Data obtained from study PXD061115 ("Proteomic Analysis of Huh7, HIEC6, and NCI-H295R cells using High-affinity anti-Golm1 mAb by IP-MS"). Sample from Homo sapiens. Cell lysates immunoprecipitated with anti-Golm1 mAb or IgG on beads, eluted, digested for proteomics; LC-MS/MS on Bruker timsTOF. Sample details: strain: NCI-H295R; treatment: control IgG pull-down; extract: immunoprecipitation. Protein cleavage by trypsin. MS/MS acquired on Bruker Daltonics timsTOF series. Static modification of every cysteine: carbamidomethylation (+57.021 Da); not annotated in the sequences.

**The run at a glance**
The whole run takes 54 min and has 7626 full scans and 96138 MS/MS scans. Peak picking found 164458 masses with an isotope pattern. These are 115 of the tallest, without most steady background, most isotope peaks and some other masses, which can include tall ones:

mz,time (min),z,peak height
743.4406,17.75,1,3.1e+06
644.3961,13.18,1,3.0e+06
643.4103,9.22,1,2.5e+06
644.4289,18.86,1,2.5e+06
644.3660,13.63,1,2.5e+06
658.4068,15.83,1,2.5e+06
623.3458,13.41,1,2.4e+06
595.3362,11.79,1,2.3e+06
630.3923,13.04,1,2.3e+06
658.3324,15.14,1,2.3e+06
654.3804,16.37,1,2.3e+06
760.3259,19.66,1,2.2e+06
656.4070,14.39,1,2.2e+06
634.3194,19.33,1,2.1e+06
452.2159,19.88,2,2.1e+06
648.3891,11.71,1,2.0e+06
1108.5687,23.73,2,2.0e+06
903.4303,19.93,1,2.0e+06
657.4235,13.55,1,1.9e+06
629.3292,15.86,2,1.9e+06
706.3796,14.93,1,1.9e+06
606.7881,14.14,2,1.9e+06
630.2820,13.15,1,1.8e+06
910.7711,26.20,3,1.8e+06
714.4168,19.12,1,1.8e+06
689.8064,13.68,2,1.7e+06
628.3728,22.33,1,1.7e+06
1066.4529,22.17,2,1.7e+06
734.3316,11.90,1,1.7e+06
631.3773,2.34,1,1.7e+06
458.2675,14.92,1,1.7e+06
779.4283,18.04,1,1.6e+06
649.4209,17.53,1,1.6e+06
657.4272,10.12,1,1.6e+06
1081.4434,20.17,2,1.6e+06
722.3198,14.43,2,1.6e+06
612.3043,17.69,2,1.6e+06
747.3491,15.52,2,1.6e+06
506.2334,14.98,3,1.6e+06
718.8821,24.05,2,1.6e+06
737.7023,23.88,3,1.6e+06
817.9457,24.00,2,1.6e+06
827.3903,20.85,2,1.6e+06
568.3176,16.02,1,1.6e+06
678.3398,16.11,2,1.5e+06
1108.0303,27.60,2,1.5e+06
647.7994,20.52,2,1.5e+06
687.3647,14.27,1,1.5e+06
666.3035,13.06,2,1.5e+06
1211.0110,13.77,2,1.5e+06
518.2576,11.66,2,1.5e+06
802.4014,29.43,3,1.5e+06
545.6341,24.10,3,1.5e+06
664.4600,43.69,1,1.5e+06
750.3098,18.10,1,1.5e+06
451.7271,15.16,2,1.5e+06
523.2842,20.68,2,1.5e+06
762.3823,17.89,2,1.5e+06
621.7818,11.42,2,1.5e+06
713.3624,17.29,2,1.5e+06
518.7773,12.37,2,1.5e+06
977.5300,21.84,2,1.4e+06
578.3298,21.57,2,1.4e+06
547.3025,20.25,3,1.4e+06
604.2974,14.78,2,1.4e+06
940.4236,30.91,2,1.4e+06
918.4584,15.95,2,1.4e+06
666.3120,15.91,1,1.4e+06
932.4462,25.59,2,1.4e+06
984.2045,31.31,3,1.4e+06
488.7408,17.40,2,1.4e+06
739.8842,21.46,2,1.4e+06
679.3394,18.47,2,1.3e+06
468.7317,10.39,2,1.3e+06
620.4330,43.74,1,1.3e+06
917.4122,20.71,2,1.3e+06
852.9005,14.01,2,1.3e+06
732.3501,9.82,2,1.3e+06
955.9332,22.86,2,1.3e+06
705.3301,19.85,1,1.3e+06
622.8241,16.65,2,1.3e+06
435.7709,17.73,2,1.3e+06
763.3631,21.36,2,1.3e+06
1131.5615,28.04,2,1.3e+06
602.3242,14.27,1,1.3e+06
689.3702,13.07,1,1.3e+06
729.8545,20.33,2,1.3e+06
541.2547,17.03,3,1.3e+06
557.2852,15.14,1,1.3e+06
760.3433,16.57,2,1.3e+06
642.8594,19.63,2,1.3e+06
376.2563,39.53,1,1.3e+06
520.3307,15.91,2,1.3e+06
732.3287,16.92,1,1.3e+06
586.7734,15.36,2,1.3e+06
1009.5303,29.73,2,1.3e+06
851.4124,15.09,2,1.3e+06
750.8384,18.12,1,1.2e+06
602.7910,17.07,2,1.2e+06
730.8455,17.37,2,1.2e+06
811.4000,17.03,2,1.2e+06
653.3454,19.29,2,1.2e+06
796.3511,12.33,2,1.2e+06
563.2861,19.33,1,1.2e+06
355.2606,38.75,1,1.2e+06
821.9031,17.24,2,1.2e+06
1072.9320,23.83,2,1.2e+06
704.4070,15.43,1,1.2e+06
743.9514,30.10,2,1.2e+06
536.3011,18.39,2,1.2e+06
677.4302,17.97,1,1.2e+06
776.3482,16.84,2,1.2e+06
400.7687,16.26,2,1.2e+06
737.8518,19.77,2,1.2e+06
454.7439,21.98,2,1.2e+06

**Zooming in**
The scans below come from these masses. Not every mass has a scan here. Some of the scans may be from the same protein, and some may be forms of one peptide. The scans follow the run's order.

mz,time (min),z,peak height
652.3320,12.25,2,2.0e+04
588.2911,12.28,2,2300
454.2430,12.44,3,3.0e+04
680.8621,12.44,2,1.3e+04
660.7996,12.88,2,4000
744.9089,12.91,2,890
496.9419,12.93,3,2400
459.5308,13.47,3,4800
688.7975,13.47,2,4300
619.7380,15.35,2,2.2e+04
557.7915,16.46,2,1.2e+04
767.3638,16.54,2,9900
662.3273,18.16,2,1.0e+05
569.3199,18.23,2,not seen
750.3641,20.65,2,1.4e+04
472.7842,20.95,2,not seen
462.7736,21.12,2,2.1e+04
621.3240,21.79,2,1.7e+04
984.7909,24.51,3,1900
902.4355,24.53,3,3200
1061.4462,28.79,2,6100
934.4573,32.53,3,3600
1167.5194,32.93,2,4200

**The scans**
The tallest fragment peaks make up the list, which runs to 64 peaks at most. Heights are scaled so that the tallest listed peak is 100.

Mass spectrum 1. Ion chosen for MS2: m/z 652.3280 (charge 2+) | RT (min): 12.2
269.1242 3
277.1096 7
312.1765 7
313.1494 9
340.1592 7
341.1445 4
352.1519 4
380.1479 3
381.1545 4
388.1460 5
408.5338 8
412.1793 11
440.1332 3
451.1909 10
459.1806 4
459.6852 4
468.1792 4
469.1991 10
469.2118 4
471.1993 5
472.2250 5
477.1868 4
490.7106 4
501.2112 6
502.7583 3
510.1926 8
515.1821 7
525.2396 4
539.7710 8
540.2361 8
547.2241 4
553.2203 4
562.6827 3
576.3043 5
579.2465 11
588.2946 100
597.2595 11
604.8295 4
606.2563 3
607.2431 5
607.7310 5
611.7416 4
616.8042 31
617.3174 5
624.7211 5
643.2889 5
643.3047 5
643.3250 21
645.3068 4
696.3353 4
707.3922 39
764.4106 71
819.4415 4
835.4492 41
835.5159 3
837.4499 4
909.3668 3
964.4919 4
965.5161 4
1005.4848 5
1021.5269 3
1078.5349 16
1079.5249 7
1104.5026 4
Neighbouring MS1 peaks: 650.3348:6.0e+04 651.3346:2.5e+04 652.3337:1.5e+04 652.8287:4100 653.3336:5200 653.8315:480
Fragment assignments: [(588.2946, "y13++"), (764.4106, "y8"), (835.4492, "y9"), (707.3922, "y7"), (616.8042, "y14++"), (643.3250, "parent-H2O++"), (1078.5349, "y12"), (597.2595, "b8"), (412.1793, "PGGEA internal"), (579.2465, "b8-H2O"), (451.1909, "b6-H2O"), (469.1991, "b6"), (540.2361, "b7"), (539.7710, "y12++"), (340.1592, "b5"), (312.1765, "y2"), (341.1445, "PGGE internal"), (964.4919, "y10"), (269.1242, "GPGG internal")]
Putative IDs: {"AGPGGEAGPGGALHR": 0.99}

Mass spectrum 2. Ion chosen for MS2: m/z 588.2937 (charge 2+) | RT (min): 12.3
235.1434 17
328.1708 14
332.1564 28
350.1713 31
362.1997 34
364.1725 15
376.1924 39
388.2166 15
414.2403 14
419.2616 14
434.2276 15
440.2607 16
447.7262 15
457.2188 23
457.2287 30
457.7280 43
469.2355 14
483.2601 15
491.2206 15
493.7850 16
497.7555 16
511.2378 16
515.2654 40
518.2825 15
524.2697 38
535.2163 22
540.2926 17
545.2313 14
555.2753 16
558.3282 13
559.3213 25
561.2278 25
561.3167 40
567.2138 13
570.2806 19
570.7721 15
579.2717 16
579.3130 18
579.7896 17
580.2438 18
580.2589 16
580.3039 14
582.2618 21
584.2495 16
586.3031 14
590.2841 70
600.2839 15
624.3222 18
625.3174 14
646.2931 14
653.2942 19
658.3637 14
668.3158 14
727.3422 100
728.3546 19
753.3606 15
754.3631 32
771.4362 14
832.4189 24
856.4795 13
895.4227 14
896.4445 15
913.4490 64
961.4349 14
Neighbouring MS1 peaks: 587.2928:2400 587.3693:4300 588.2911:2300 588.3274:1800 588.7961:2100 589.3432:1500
Fragment assignments: [(727.3422, "y6"), (590.2841, "y5"), (913.4490, "y8"), (457.7280, "b8++"), (376.1924, "y3"), (350.1713, "b3"), (457.2287, "y8++"), (332.1564, "b3-H2O"), (235.1434, "a2"), (579.7896, "parent-NH3++"), (497.7555, "y9-H2O++"), (364.1725, "y6++"), (491.2206, "y4"), (586.3031, "b5"), (895.4227, "y8-H2O")]
Putative IDs: {"YVSVHVDNSR": 0.99}

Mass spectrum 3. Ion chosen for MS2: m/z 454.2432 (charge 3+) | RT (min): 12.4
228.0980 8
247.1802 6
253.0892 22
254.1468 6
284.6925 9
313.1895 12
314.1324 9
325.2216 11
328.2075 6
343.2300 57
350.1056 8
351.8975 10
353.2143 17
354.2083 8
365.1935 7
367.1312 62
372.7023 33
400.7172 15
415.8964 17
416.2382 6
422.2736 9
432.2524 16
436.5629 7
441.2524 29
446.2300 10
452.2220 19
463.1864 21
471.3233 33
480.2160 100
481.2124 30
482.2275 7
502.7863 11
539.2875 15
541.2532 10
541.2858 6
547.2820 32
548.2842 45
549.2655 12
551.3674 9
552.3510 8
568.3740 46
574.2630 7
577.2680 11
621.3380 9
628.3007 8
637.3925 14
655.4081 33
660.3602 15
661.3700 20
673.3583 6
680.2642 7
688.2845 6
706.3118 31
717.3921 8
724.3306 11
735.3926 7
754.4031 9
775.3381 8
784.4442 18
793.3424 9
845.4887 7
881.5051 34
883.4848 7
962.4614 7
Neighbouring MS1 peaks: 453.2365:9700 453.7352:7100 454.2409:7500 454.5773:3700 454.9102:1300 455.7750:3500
Fragment assignments: [(480.2160, "b4"), (367.1312, "b3"), (343.2300, "y3"), (568.3740, "y5"), (881.5051, "y8"), (471.3233, "y4"), (655.4081, "y6"), (706.3118, "b6"), (441.2524, "y8++"), (253.0892, "b2"), (463.1864, "b4-NH3"), (452.2220, "a4"), (784.4442, "y7"), (415.8964, "y11+++"), (432.2524, "y8-H2O++"), (637.3925, "y6-H2O"), (549.2655, "b10-H2O++"), (577.2680, "b5"), (325.2216, "y3-H2O"), (284.6925, "y5++"), (793.3424, "b7"), (422.2736, "PKPV internal"), (314.1324, "PES internal"), (775.3381, "b7-H2O"), (350.1056, "b3-NH3"), (328.2075, "y6++")]
Putative IDs: {"DHNIPESPKPVK": 0.99}

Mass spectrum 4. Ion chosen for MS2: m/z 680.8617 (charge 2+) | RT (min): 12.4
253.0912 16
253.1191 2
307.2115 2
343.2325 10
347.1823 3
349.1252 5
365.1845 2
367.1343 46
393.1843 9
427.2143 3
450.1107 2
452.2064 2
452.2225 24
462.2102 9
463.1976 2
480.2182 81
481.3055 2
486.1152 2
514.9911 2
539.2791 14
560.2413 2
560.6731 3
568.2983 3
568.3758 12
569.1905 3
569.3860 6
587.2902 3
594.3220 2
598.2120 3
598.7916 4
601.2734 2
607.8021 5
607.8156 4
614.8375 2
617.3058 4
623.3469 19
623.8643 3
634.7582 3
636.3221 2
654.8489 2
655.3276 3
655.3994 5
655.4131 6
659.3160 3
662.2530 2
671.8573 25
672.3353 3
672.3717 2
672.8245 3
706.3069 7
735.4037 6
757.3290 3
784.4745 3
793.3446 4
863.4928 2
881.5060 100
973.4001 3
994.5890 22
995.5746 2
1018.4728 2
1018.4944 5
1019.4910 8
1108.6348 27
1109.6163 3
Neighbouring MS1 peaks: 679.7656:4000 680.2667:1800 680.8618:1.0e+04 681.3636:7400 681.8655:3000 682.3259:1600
Same neutral mass as scan 3, at another charge and at about the same time. Recurring here: scan 3's b3, b4, b6, b7, y3, y5, y6 and y8.
Fragment assignments: [(881.5060, "y8"), (480.2182, "b4"), (367.1343, "b3"), (1108.6348, "y10"), (671.8573, "parent-H2O++"), (452.2225, "a4"), (994.5890, "y9"), (623.3469, "y11++"), (253.0912, "b2"), (539.2791, "PESPK internal"), (568.3758, "y5"), (343.2325, "y3"), (462.2102, "b4-H2O"), (706.3069, "b6"), (655.4131, "y6"), (1018.4944, "b9"), (349.1252, "b3-H2O"), (793.3446, "b7"), (607.8156, "b11++"), (427.2143, "IPES internal"), (863.4928, "y8-H2O"), (463.1976, "b4-NH3"), (560.2413, "b5-NH3"), (614.8375, "y11-NH3++")]
Putative IDs: {"DHNIPESPKPVK": 0.99}

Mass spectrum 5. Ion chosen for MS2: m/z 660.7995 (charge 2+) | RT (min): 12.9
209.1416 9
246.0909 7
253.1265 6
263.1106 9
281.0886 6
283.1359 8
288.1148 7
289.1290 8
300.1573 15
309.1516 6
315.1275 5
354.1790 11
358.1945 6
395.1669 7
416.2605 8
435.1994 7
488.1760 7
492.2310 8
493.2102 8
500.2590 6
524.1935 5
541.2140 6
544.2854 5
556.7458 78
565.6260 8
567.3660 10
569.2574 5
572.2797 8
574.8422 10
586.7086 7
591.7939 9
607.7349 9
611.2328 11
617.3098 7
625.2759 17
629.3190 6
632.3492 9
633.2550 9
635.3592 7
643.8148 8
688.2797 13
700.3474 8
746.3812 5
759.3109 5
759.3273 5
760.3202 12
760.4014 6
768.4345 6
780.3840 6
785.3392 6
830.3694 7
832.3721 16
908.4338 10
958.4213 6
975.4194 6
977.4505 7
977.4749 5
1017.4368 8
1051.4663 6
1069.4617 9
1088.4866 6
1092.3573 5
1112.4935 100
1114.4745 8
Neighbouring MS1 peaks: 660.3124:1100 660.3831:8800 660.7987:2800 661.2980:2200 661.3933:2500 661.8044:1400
Fragment assignments: [(1112.4935, "y10"), (556.7458, "y10++"), (625.2759, "y11++"), (688.2797, "y5"), (908.4338, "b9"), (572.2797, "PGAQAF internal"), (253.1265, "y2"), (780.3840, "b8"), (541.2140, "y4"), (958.4213, "y8"), (524.1935, "y4-NH3"), (759.3273, "y6")]
Putative IDs: {"AHPGAQAFQCPH": 0.99}

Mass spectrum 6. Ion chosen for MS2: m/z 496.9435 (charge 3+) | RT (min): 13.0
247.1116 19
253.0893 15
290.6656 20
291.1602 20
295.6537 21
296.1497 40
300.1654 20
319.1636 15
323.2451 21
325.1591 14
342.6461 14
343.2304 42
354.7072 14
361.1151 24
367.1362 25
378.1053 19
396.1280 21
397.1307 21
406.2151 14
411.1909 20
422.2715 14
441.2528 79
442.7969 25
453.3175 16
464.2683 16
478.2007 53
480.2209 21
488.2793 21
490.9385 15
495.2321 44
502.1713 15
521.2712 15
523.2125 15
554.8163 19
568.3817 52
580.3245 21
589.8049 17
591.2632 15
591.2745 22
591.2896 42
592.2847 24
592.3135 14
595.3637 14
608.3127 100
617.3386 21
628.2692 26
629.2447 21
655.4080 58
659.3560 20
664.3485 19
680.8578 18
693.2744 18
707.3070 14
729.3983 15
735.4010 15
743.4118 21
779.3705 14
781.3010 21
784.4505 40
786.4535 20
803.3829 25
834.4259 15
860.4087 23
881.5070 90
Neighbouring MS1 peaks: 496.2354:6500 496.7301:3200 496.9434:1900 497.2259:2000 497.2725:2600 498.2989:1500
Compared with scan 4, the neutral mass is about 128.10 Da heavier. Recurring here: scan 4's y3, y5, y6 and y8. Moved by the same mass: that scan's b3 to 495.2321 (b4 here), b4 to 608.3127 (b5 here).
Fragment assignments: [(608.3127, "b5"), (881.5070, "y8"), (441.2528, "y8++"), (655.4080, "y6"), (478.2007, "b4-NH3"), (568.3817, "y5"), (495.2321, "b4"), (343.2304, "y3"), (591.2896, "b5-NH3"), (296.1497, "b5-NH3++"), (784.4505, "y7"), (367.1362, "DHN internal"), (295.6537, "b5-H2O++"), (554.8163, "y10++"), (680.8578, "y12++"), (453.3175, "y4-H2O"), (253.0893, "DH internal"), (490.9385, "parent-H2O+++"), (422.2715, "PKPV internal")]
Putative IDs: {"KDHNIPESPKPVK": 0.99}

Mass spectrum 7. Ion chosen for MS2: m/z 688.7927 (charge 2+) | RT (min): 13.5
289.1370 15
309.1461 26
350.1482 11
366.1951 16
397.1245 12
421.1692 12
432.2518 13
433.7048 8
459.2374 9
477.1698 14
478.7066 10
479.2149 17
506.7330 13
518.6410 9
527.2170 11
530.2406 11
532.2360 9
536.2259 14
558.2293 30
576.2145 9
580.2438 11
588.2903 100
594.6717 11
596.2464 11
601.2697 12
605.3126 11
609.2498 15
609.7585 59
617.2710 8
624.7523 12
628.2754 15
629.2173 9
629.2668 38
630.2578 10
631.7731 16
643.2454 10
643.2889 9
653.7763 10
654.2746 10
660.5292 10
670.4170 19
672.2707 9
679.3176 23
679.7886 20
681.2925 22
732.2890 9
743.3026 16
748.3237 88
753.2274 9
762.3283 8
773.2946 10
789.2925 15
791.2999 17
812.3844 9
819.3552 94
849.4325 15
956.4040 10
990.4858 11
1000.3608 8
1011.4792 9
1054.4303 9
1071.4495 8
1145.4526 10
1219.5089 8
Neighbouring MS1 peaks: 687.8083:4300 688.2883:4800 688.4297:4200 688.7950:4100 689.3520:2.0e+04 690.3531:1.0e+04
Fragment assignments: [(588.2903, "y5"), (819.3552, "y7"), (748.3237, "y6"), (609.7585, "y10++"), (629.2668, "b6"), (558.2293, "b5"), (679.7886, "parent-H2O++"), (789.2925, "b7"), (536.2259, "y9++"), (421.1692, "b4"), (601.2697, "a6"), (527.2170, "y9-H2O++"), (478.7066, "y8++"), (956.4040, "y8"), (1145.4526, "b10"), (1054.4303, "y9-NH3"), (1071.4495, "y9")]
Putative IDs: {"ASFDHACPVCGR": 0.99}

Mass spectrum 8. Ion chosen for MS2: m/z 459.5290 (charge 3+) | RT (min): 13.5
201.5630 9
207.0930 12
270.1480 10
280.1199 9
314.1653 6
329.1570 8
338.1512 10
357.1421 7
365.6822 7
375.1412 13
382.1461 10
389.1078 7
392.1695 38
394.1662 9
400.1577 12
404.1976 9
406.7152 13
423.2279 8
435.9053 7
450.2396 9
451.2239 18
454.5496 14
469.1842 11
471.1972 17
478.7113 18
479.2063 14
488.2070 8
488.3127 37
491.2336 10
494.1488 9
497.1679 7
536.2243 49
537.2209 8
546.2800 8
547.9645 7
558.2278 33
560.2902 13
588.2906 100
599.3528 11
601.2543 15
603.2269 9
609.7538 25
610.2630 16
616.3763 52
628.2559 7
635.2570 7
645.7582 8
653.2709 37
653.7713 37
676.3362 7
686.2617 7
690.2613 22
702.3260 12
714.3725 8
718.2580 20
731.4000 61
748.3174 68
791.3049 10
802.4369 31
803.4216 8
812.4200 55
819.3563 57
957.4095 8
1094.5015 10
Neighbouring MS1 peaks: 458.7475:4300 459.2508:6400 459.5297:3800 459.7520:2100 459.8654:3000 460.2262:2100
The same neutral mass as scan 7, at another charge and at about the same time. Recurring here: scan 7's b5, y5, y6, y7, y8++, y9++ and y10++.
Fragment assignments: [(588.2906, "y5"), (748.3174, "y6"), (819.3563, "y7"), (536.2243, "y9++"), (392.1695, "y3"), (653.7713, "y11++ 13C"), (653.2709, "y11++"), (558.2278, "b5"), (609.7538, "y10++"), (478.7113, "y8++"), (471.1972, "FDHA internal"), (375.1412, "y3-NH3"), (400.1577, "FDH internal"), (491.2336, "y4")]
Putative IDs: {"ASFDHACPVCGR": 0.99}

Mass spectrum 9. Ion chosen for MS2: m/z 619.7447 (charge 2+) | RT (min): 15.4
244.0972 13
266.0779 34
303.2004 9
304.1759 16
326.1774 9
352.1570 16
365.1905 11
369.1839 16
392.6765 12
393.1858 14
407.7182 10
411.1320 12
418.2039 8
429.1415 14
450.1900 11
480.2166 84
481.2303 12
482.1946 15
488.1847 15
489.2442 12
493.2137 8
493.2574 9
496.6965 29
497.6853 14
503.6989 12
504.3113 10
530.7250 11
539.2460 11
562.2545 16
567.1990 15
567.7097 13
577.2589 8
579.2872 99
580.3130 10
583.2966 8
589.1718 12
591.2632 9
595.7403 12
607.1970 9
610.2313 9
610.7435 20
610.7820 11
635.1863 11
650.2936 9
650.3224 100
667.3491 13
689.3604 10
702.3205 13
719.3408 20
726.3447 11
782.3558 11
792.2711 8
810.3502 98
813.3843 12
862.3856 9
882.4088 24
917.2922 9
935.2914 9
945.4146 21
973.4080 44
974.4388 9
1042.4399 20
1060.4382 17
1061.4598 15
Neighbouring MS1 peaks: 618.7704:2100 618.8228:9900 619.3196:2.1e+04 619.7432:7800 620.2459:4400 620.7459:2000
Fragment assignments: [(650.3224, "b6"), (579.2872, "b5"), (810.3502, "b7"), (480.2166, "b4"), (973.4080, "b8"), (266.0779, "y2"), (945.4146, "a8"), (610.7435, "parent-H2O++"), (1042.4399, "b9-H2O"), (1060.4382, "b9"), (352.1570, "b3"), (562.2545, "b5-NH3"), (429.1415, "y3"), (589.1718, "y4"), (503.6989, "y8-H2O++"), (411.1320, "y3-H2O"), (782.3558, "a7"), (530.7250, "b9++"), (365.1905, "VHQ internal")]
Putative IDs: {"DVHQVACYSC": 0.99}

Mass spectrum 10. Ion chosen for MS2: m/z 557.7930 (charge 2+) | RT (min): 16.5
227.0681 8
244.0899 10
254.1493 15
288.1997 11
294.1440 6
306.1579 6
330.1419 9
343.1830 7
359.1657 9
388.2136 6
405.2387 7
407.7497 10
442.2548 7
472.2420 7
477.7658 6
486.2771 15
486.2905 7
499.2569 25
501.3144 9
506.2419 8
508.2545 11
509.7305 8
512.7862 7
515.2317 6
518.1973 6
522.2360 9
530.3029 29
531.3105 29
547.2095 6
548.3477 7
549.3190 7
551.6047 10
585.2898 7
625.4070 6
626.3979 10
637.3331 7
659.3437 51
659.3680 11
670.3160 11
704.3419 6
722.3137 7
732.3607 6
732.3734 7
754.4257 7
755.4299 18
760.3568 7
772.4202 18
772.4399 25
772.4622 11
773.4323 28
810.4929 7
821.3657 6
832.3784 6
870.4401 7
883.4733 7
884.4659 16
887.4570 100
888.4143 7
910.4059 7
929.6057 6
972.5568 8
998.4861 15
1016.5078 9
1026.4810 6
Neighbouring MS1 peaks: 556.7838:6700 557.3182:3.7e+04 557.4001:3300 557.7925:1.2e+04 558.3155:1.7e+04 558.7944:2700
Fragment assignments: [(887.4570, "y7"), (659.3437, "y5"), (530.3029, "y4"), (499.2569, "y8-H2O++"), (772.4399, "y6"), (998.4861, "y8-NH3"), (288.1997, "y2"), (508.2545, "y8++"), (585.2898, "b5"), (754.4257, "y6-H2O"), (870.4401, "y7-NH3")]
Putative IDs: {"VQDLENQLR": 0.99}

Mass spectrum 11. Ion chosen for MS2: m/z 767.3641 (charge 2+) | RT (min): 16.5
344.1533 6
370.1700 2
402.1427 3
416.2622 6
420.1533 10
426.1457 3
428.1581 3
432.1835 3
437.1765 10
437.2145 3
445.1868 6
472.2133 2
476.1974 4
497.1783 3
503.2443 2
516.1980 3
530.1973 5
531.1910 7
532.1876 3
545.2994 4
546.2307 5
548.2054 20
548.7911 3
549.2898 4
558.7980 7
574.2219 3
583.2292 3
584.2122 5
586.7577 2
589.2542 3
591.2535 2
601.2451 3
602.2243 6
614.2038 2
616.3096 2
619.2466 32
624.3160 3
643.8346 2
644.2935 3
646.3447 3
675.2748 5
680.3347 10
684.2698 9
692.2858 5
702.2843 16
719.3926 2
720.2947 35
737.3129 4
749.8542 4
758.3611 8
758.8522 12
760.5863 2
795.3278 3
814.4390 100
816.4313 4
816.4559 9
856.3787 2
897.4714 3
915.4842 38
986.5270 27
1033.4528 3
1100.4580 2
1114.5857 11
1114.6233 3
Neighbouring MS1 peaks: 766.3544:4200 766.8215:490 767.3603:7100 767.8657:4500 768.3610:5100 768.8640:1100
Fragment assignments: [(814.4390, "y8"), (915.4842, "y9"), (720.2947, "b8"), (619.2466, "b7"), (986.5270, "y10"), (548.2054, "b6"), (702.2843, "b8-H2O"), (758.8522, "parent-NH3++"), (1114.5857, "y11"), (420.1533, "b5"), (680.3347, "y14++"), (758.3611, "parent-H2O++"), (531.1910, "b6-NH3"), (602.2243, "b7-NH3"), (416.2622, "y4"), (530.1973, "b6-H2O"), (545.2994, "y5"), (549.2898, "y11-NH3++"), (548.7911, "y11-H2O++"), (601.2451, "b7-H2O"), (402.1427, "b5-H2O"), (897.4714, "y9-H2O"), (646.3447, "y6"), (1100.4580, "b12-H2O"), (591.2535, "a7")]
Putative IDs: {"SSGGMQATPATEGLAR": 0.99}

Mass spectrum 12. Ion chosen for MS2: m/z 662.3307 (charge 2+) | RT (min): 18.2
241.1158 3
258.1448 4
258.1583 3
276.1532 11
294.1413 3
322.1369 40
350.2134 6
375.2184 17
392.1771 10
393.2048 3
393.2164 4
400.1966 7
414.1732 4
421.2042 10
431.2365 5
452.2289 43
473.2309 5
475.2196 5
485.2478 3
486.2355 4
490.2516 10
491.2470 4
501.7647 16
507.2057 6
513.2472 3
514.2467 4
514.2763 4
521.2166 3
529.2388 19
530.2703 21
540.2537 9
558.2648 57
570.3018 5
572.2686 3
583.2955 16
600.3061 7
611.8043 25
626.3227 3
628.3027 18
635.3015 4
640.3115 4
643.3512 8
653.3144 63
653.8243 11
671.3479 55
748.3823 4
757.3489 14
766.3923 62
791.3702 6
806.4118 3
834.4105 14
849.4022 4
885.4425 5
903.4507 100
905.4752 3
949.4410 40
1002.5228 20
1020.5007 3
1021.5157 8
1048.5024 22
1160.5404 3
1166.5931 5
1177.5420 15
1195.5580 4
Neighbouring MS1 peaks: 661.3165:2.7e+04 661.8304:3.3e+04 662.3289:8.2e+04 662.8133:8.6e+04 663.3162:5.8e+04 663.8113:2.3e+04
Fragment assignments: [(903.4507, "y7"), (653.3144, "y5"), (766.3923, "y6"), (558.2648, "b5"), (671.3479, "b6"), (452.2289, "y7++"), (949.4410, "b8"), (322.1369, "b3"), (611.8043, "y10++"), (1048.5024, "b9"), (530.2703, "a5"), (1002.5228, "y8"), (529.2388, "HIYD internal"), (375.2184, "y3"), (501.7647, "y8++"), (583.2955, "y9++"), (1177.5420, "b10"), (834.4105, "b7"), (276.1532, "y2"), (653.8243, "parent-NH3++"), (490.2516, "y4"), (392.1771, "IYD internal"), (421.2042, "b4"), (540.2537, "b5-H2O"), (643.3512, "a6"), (400.1966, "YVH internal"), (350.2134, "VHI internal"), (507.2057, "YDVE internal"), (475.2196, "b8++"), (885.4425, "y7-H2O"), (491.2470, "IYDV internal"), (258.1448, "y2-H2O"), (635.3015, "y5-H2O"), (748.3823, "y6-H2O"), (1020.5007, "a9"), (806.4118, "a7"), (294.1413, "a3")]
Putative IDs: {"TGYVHIYDVEK": 0.99}

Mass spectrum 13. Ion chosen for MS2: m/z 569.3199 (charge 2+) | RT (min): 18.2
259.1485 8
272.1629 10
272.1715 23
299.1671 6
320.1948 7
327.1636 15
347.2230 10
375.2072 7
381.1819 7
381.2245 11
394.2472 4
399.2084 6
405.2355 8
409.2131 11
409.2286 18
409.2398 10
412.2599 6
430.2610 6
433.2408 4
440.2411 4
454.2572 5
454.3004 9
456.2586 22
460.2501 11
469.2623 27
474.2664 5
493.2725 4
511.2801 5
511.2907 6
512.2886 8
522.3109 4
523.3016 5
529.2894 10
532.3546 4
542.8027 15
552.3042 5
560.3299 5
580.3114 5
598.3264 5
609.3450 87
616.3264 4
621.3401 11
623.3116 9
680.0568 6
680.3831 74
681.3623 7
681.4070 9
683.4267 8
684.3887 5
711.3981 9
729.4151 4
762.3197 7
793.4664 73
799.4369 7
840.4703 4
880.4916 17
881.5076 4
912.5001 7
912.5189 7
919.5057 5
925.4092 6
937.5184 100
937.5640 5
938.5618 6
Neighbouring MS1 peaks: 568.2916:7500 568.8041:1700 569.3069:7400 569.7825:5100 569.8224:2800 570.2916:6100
Fragment assignments: [(937.5184, "y9"), (609.3450, "y5"), (680.3831, "y6"), (793.4664, "y7"), (469.2623, "y9++"), (272.1715, "y2"), (409.2286, "y3"), (880.4916, "y8"), (327.1636, "b4-H2O"), (460.2501, "y9-H2O++"), (529.2894, "b6"), (711.3981, "b8-H2O"), (511.2907, "b6-H2O"), (598.3264, "b7-H2O"), (919.5057, "y9-H2O"), (616.3264, "b7"), (729.4151, "b8"), (522.3109, "y4")]
Putative IDs: {"SLGSLASLHPR": 0.99}

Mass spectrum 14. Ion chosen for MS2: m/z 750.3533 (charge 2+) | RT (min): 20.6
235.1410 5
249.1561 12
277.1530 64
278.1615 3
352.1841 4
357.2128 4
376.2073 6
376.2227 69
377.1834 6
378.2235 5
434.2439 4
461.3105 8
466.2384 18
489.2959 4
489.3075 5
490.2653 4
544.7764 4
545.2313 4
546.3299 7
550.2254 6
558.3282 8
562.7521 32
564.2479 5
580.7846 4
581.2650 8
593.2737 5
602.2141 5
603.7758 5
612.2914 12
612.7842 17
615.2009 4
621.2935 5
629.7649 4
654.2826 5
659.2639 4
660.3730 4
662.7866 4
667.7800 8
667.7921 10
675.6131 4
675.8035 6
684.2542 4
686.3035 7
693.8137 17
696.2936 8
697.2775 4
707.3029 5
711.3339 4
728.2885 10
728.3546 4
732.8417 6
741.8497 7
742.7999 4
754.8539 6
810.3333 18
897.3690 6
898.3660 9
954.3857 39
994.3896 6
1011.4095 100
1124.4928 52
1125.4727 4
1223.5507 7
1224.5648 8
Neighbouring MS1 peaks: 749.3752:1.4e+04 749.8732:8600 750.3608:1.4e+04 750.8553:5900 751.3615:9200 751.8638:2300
Fragment assignments: [(1011.4095, "y10"), (376.2227, "b3"), (277.1530, "b2"), (1124.4928, "y11"), (954.3857, "y9"), (562.7521, "y11++"), (466.2384, "y4"), (810.3333, "y7"), (693.8137, "y13++"), (612.2914, "y12++"), (249.1561, "a2"), (581.2650, "y5"), (696.2936, "y6"), (461.3105, "a4"), (546.3299, "b5"), (741.8497, "parent-NH3++"), (1223.5507, "y12"), (994.3896, "y10-NH3"), (897.3690, "y8"), (489.3075, "b4"), (603.7758, "y12-NH3++"), (564.2479, "y5-NH3")]
Putative IDs: {"LYVIGGSNN[Deamidated]DAGYR": 0.95}

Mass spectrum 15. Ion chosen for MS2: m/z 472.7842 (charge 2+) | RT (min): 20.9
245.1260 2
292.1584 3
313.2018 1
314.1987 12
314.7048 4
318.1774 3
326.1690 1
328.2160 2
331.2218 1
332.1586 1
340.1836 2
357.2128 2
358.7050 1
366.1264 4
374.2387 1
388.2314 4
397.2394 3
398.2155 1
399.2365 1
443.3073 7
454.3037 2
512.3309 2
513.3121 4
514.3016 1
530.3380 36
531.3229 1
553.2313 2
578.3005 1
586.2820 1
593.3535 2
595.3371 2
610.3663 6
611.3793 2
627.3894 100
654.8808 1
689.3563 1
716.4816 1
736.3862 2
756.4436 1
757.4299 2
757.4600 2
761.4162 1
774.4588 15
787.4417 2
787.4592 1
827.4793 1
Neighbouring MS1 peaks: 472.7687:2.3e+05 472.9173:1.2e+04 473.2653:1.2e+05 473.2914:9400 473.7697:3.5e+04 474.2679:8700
Fragment assignments: [(627.3894, "b6"), (530.3380, "y5"), (774.4588, "y7"), (513.3121, "y5-NH3"), (318.1774, "y3"), (757.4299, "y7-NH3"), (514.3016, "b5")]
Putative IDs: {"IGMLVLGNK": 0.50, "none of these": 0.50}

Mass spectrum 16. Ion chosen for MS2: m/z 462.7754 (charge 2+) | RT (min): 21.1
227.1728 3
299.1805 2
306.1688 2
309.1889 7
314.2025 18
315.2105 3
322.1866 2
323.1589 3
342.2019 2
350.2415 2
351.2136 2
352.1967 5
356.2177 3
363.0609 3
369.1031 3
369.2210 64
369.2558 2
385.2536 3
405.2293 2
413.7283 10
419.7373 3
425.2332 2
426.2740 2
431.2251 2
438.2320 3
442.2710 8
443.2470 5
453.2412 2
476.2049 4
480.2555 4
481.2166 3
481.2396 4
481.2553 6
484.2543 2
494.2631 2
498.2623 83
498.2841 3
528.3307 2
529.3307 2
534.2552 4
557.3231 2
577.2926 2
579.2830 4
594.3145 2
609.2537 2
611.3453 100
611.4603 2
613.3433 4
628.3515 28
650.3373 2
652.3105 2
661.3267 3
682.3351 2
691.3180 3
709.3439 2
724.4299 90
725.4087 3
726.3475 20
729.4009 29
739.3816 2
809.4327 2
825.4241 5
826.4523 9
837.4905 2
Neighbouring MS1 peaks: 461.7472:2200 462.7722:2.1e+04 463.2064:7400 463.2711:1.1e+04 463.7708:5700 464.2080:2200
Fragment assignments: [(611.3453, "y5"), (724.4299, "y6"), (498.2623, "y4"), (369.2210, "y3"), (314.2025, "b3"), (352.1967, "y3-NH3"), (480.2555, "y4-H2O"), (481.2396, "y4-NH3"), (356.2177, "LLE internal"), (227.1728, "LL internal"), (594.3145, "y5-NH3"), (351.2136, "y3-H2O")]
Putative IDs: {"SLLLEPPR": 0.99}

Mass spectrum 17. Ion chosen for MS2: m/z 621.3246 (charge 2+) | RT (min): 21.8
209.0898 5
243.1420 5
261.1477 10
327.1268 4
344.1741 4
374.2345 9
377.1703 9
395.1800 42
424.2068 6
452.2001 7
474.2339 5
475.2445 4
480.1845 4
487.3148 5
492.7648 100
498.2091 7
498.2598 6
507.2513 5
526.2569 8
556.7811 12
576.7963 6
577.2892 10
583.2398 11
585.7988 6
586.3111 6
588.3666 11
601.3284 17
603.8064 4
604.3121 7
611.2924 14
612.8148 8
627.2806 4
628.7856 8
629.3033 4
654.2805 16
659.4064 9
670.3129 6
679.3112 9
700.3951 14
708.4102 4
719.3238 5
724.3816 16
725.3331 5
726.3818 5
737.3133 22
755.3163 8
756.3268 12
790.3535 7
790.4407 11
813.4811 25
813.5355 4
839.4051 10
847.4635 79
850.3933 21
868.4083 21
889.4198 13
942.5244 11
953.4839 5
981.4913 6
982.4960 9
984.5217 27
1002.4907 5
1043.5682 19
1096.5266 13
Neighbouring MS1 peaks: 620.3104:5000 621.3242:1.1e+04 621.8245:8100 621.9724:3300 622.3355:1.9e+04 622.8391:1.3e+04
Fragment assignments: [(492.7648, "y9++"), (847.4635, "y8"), (395.1800, "b3"), (984.5217, "y9"), (737.3133, "b7-H2O"), (868.4083, "b8"), (850.3933, "b8-H2O"), (654.2805, "b6"), (790.4407, "y7"), (583.2398, "b5"), (588.3666, "y5"), (577.2892, "y10-NH3++"), (374.2345, "y3"), (659.4064, "y6"), (377.1703, "b3-H2O"), (612.8148, "parent-NH3++"), (755.3163, "b7"), (452.2001, "b4"), (576.7963, "y10-H2O++"), (424.2068, "a4"), (585.7988, "y10++"), (981.4913, "b9"), (487.3148, "y4"), (243.1420, "y2-H2O")]
Putative IDs: {"AWHGMATLLNK": 0.99}

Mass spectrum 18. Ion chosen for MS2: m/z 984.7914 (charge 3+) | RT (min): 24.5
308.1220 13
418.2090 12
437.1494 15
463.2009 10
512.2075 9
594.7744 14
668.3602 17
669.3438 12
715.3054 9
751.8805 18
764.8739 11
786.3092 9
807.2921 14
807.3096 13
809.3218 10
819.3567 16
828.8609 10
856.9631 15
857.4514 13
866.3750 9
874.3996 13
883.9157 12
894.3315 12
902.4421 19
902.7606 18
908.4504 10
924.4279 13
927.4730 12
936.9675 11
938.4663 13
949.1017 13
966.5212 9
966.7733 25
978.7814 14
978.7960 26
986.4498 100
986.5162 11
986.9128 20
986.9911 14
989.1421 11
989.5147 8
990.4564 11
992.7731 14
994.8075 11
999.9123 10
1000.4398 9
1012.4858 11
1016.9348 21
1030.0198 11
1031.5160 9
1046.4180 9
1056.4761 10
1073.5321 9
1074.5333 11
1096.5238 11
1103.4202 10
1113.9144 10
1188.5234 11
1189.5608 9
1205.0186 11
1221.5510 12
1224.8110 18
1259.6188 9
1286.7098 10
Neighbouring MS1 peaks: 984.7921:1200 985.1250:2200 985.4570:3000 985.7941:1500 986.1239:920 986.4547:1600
Fragment assignments: [(978.7960, "parent-H2O+++"), (902.4421, "y26+++"), (751.8805, "y15++"), (856.9631, "y17++"), (807.3096, "b7"), (894.3315, "b8"), (936.9675, "y18++"), (986.5162, "y19++"), (1030.0198, "y20++"), (999.9123, "b19++"), (1073.5321, "y21++"), (1259.6188, "y12-H2O")]
Putative IDs: {"SCTSGQWSSVCPLPAGHGEPGIAVLDNR": 0.80, "none of these": 0.20}

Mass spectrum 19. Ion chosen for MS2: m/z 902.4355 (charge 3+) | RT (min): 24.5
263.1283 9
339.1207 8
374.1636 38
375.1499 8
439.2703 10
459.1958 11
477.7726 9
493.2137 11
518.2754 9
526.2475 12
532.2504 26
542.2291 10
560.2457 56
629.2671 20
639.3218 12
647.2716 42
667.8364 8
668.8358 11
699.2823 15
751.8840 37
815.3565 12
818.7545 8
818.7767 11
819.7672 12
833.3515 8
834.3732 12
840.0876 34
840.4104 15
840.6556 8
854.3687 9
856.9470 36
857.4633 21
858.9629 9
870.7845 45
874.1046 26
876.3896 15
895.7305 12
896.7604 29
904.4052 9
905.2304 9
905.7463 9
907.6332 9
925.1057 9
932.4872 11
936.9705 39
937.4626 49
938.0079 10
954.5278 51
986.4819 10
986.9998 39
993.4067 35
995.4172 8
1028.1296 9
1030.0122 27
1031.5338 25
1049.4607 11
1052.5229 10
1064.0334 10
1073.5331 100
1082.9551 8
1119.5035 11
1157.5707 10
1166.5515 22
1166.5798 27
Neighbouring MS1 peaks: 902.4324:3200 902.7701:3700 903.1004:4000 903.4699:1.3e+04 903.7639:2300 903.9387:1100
Fragment assignments: [(1073.5331, "y21++"), (560.2457, "b5"), (954.5278, "y9"), (647.2716, "b6"), (936.9705, "y18++"), (374.1636, "b4"), (751.8840, "y15++"), (856.9470, "y17++"), (993.4067, "b9"), (896.7604, "parent-NH3+++"), (1030.0122, "y20++"), (1166.5798, "y22++"), (532.2504, "a5"), (857.4633, "y8"), (629.2671, "b6-H2O"), (876.3896, "b17++"), (639.3218, "y12++"), (815.3565, "b8-H2O"), (459.1958, "SGQW internal"), (1157.5707, "y22-H2O++"), (542.2291, "b5-H2O"), (986.4819, "y19++"), (477.7726, "y9++"), (667.8364, "y13++")]
Putative IDs: {"TSGQWSSVCPLPAGHGEPGIAVLDNR": 0.90}

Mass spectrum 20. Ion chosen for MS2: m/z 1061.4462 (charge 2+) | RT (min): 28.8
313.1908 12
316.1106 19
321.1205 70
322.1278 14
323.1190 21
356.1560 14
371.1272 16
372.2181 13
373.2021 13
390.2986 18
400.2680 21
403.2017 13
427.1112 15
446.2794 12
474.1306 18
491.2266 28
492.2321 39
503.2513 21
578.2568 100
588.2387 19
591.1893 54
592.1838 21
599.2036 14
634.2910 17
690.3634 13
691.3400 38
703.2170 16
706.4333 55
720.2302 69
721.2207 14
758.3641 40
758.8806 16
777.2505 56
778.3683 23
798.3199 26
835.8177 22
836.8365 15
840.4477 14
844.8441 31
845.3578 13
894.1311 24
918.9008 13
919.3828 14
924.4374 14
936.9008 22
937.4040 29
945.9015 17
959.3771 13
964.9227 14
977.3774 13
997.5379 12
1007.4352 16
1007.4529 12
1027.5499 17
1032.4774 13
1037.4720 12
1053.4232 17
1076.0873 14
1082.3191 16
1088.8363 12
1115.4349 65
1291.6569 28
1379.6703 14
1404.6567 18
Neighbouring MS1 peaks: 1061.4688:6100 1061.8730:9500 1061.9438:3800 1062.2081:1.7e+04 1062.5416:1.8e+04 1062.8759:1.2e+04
Fragment assignments: [(578.2568, "y6"), (321.1205, "y3"), (720.2302, "b5"), (1115.4349, "b9"), (777.2505, "b6"), (591.1893, "b4"), (691.3400, "y7"), (491.2266, "y5"), (778.3683, "y8"), (316.1106, "EEG internal"), (1007.4529, "y10")]
Putative IDs: {"DCWEEGPQLDNSISGLAAC": 0.99}

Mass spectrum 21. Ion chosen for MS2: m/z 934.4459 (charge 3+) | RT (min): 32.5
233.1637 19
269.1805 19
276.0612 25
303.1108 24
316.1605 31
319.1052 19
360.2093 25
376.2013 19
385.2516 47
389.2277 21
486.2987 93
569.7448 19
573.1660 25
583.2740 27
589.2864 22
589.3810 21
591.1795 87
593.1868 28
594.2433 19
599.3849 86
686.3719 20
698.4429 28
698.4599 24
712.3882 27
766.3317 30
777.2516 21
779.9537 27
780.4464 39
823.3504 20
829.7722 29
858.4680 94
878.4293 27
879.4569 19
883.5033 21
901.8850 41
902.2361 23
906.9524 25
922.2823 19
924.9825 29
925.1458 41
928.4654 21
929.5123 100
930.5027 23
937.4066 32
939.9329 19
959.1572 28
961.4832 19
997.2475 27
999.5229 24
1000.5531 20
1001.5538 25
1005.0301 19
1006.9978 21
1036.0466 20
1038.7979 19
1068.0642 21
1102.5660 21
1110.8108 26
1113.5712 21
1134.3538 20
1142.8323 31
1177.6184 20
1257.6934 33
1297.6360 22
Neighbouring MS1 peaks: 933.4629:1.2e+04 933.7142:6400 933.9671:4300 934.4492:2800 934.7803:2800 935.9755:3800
Relative to scan 20, the neutral mass is about 679.44 Da heavier. The peaks in common include that scan's b4 and b6. Moved by the same mass: scan 20's y3 to 1000.5531 (y9 here), y6 to 1257.6934 (y12 here).
Fragment assignments: [(929.5123, "y8"), (858.4680, "y7"), (486.2987, "y4"), (591.1795, "b4"), (599.3849, "y5"), (385.2516, "y3"), (1257.6934, "y12"), (573.1660, "b4-H2O"), (1001.5538, "y9 13C"), (276.0612, "b2"), (303.1108, "AAC internal"), (698.4599, "y6"), (777.2516, "b6"), (1000.5531, "y9")]
Putative IDs: {"DCWEEGPQLDNSISGLAACVLTLPR": 0.90}

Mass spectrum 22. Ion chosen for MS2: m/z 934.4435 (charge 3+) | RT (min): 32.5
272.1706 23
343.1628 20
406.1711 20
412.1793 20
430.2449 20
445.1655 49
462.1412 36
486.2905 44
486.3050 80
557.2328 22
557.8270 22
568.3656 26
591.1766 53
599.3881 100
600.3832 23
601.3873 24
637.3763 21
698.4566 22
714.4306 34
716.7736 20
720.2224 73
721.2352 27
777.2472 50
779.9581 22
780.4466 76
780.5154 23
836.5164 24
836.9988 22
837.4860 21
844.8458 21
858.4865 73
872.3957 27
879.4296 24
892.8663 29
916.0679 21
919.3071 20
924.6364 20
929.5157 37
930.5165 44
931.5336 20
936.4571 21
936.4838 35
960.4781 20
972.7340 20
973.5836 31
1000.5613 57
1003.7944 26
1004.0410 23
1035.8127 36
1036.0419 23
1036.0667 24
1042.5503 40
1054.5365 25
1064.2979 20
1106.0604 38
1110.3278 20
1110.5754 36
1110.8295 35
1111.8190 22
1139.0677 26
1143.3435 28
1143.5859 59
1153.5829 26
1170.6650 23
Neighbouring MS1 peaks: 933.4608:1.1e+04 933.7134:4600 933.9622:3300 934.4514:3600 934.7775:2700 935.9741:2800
The same precursor as scan 21 and at about the same time. Recurring here: that scan's b4, b6, y4, y5, y6, y7, y8 and y9.
Fragment assignments: [(599.3881, "y5"), (486.3050, "y4"), (720.2224, "b5"), (858.4865, "y7"), (1000.5613, "y9"), (591.1766, "b4"), (777.2472, "b6"), (930.5165, "y8 13C"), (1106.0604, "y21++"), (929.5157, "y8"), (462.1412, "b3"), (1004.0410, "y19-H2O++"), (272.1706, "y2"), (1170.6650, "y11"), (698.4566, "y6"), (343.1628, "LDN internal"), (412.1793, "EGPQ internal")]
Putative IDs: {"DCWEEGPQLDNSISGLAACVLTLPR": 0.99}

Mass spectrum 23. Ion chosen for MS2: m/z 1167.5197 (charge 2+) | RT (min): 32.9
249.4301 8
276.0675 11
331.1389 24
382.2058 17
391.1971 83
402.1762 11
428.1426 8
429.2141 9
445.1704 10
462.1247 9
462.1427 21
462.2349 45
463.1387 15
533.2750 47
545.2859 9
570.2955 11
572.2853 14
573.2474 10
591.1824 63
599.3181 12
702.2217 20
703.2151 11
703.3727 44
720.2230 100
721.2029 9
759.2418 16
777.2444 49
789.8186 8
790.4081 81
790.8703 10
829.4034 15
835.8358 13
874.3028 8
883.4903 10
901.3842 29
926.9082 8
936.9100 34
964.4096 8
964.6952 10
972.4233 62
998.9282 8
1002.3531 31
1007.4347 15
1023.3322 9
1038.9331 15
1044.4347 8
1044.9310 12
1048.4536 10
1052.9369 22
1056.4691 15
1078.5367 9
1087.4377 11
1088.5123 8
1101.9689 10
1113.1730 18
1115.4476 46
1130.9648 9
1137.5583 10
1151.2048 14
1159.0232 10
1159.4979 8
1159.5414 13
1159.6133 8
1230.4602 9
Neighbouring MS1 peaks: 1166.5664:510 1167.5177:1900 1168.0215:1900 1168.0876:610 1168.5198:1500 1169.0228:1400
Relative to scan 20, this peptide measures about 212.15 Da heavier. The peaks in common include that scan's b4, b5, b6 and b9. Shifted by that mass: scan 20's y3 to 533.2750 (y5 here), y5 to 703.3727 (y7 here), y6 to 790.4081 (y8 here).
Fragment assignments: [(720.2230, "b5"), (391.1971, "y3"), (790.4081, "y8"), (591.1824, "b4"), (777.2444, "b6"), (533.2750, "y5"), (1115.4476, "b9"), (462.2349, "y4"), (703.3727, "y7"), (1002.3531, "b8"), (331.1389, "ACV internal"), (462.1427, "b3"), (702.2217, "b5-H2O"), (759.2418, "b6-H2O"), (276.0675, "b2"), (1087.4377, "a9"), (402.1762, "AACV internal"), (445.1704, "WEE internal"), (1159.0232, "parent-NH3++"), (1230.4602, "b10"), (874.3028, "b7")]
Putative IDs: {"DCWEEGPQLDNSISGLAACVL": 0.99}

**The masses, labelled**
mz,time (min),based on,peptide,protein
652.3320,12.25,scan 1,AGPGGEAGPGGALHR,ZNF219
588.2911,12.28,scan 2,YVSVHVDNSR,MYCBP2
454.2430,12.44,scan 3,DHNIPESPKPVK,MYH10
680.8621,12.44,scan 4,DHNIPESPKPVK,MYH10
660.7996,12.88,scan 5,AHPGAQAFQCPH,ZNF219
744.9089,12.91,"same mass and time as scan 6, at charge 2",KDHNIPESPKPVK,MYH10
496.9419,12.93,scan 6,KDHNIPESPKPVK,MYH10
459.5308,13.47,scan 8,ASFDHACPVCGR,ZNF219
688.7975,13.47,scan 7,ASFDHACPVCGR,ZNF219
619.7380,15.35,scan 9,DVHQVACYSC,KLHL22
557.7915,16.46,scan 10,VQDLENQLR,GULP1
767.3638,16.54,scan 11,SSGGMQATPATEGLAR,ZNF219
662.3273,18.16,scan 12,TGYVHIYDVEK,KLHL22
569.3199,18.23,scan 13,SLGSLASLHPR,ZNF219
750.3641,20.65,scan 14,LYVIGGSNN[Deamidated]DAGYR,KLHL22
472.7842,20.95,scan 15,IGMLVLGNK (only a guess),"MYCBP2, if the peptide is right"
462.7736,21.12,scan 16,SLLLEPPR,KLHL22
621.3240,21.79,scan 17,AWHGMATLLNK,KLHL22
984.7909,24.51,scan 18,SCTSGQWSSVCPLPAGHGEPGIAVLDNR (uncertain),"KLHL22, if the peptide is right"
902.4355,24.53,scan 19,TSGQWSSVCPLPAGHGEPGIAVLDNR,KLHL22
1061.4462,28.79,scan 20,DCWEEGPQLDNSISGLAAC,KLHL22
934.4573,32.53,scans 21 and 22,DCWEEGPQLDNSISGLAACVLTLPR,KLHL22
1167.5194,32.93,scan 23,DCWEEGPQLDNSISGLAACVL,KLHL22

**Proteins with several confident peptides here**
- Scans 1, 5, 7, 8, 11 and 13: 5 peptides of Zinc finger protein 219 (ZNF219, Q9P2Y4). These scans cover residues 78-89, 139-154, 298-309, 445-455 and 633-647 of its 722 residues.
- Scans 3, 4 and 6: 2 peptides of Isoform 5 of Myosin-10 (MYH10, P35580-5). These scans cover residues 206-218 of its 1985 residues.
- Scans 9, 12, 14, 16, 17, 19, 20, 21, 22 and 23: 9 peptides of Kelch-like protein 22 (KLHL22, Q53GT1). These scans cover residues 484-508, 510-545 and 560-603 of its 634 residues. Scan 18 may belong here too.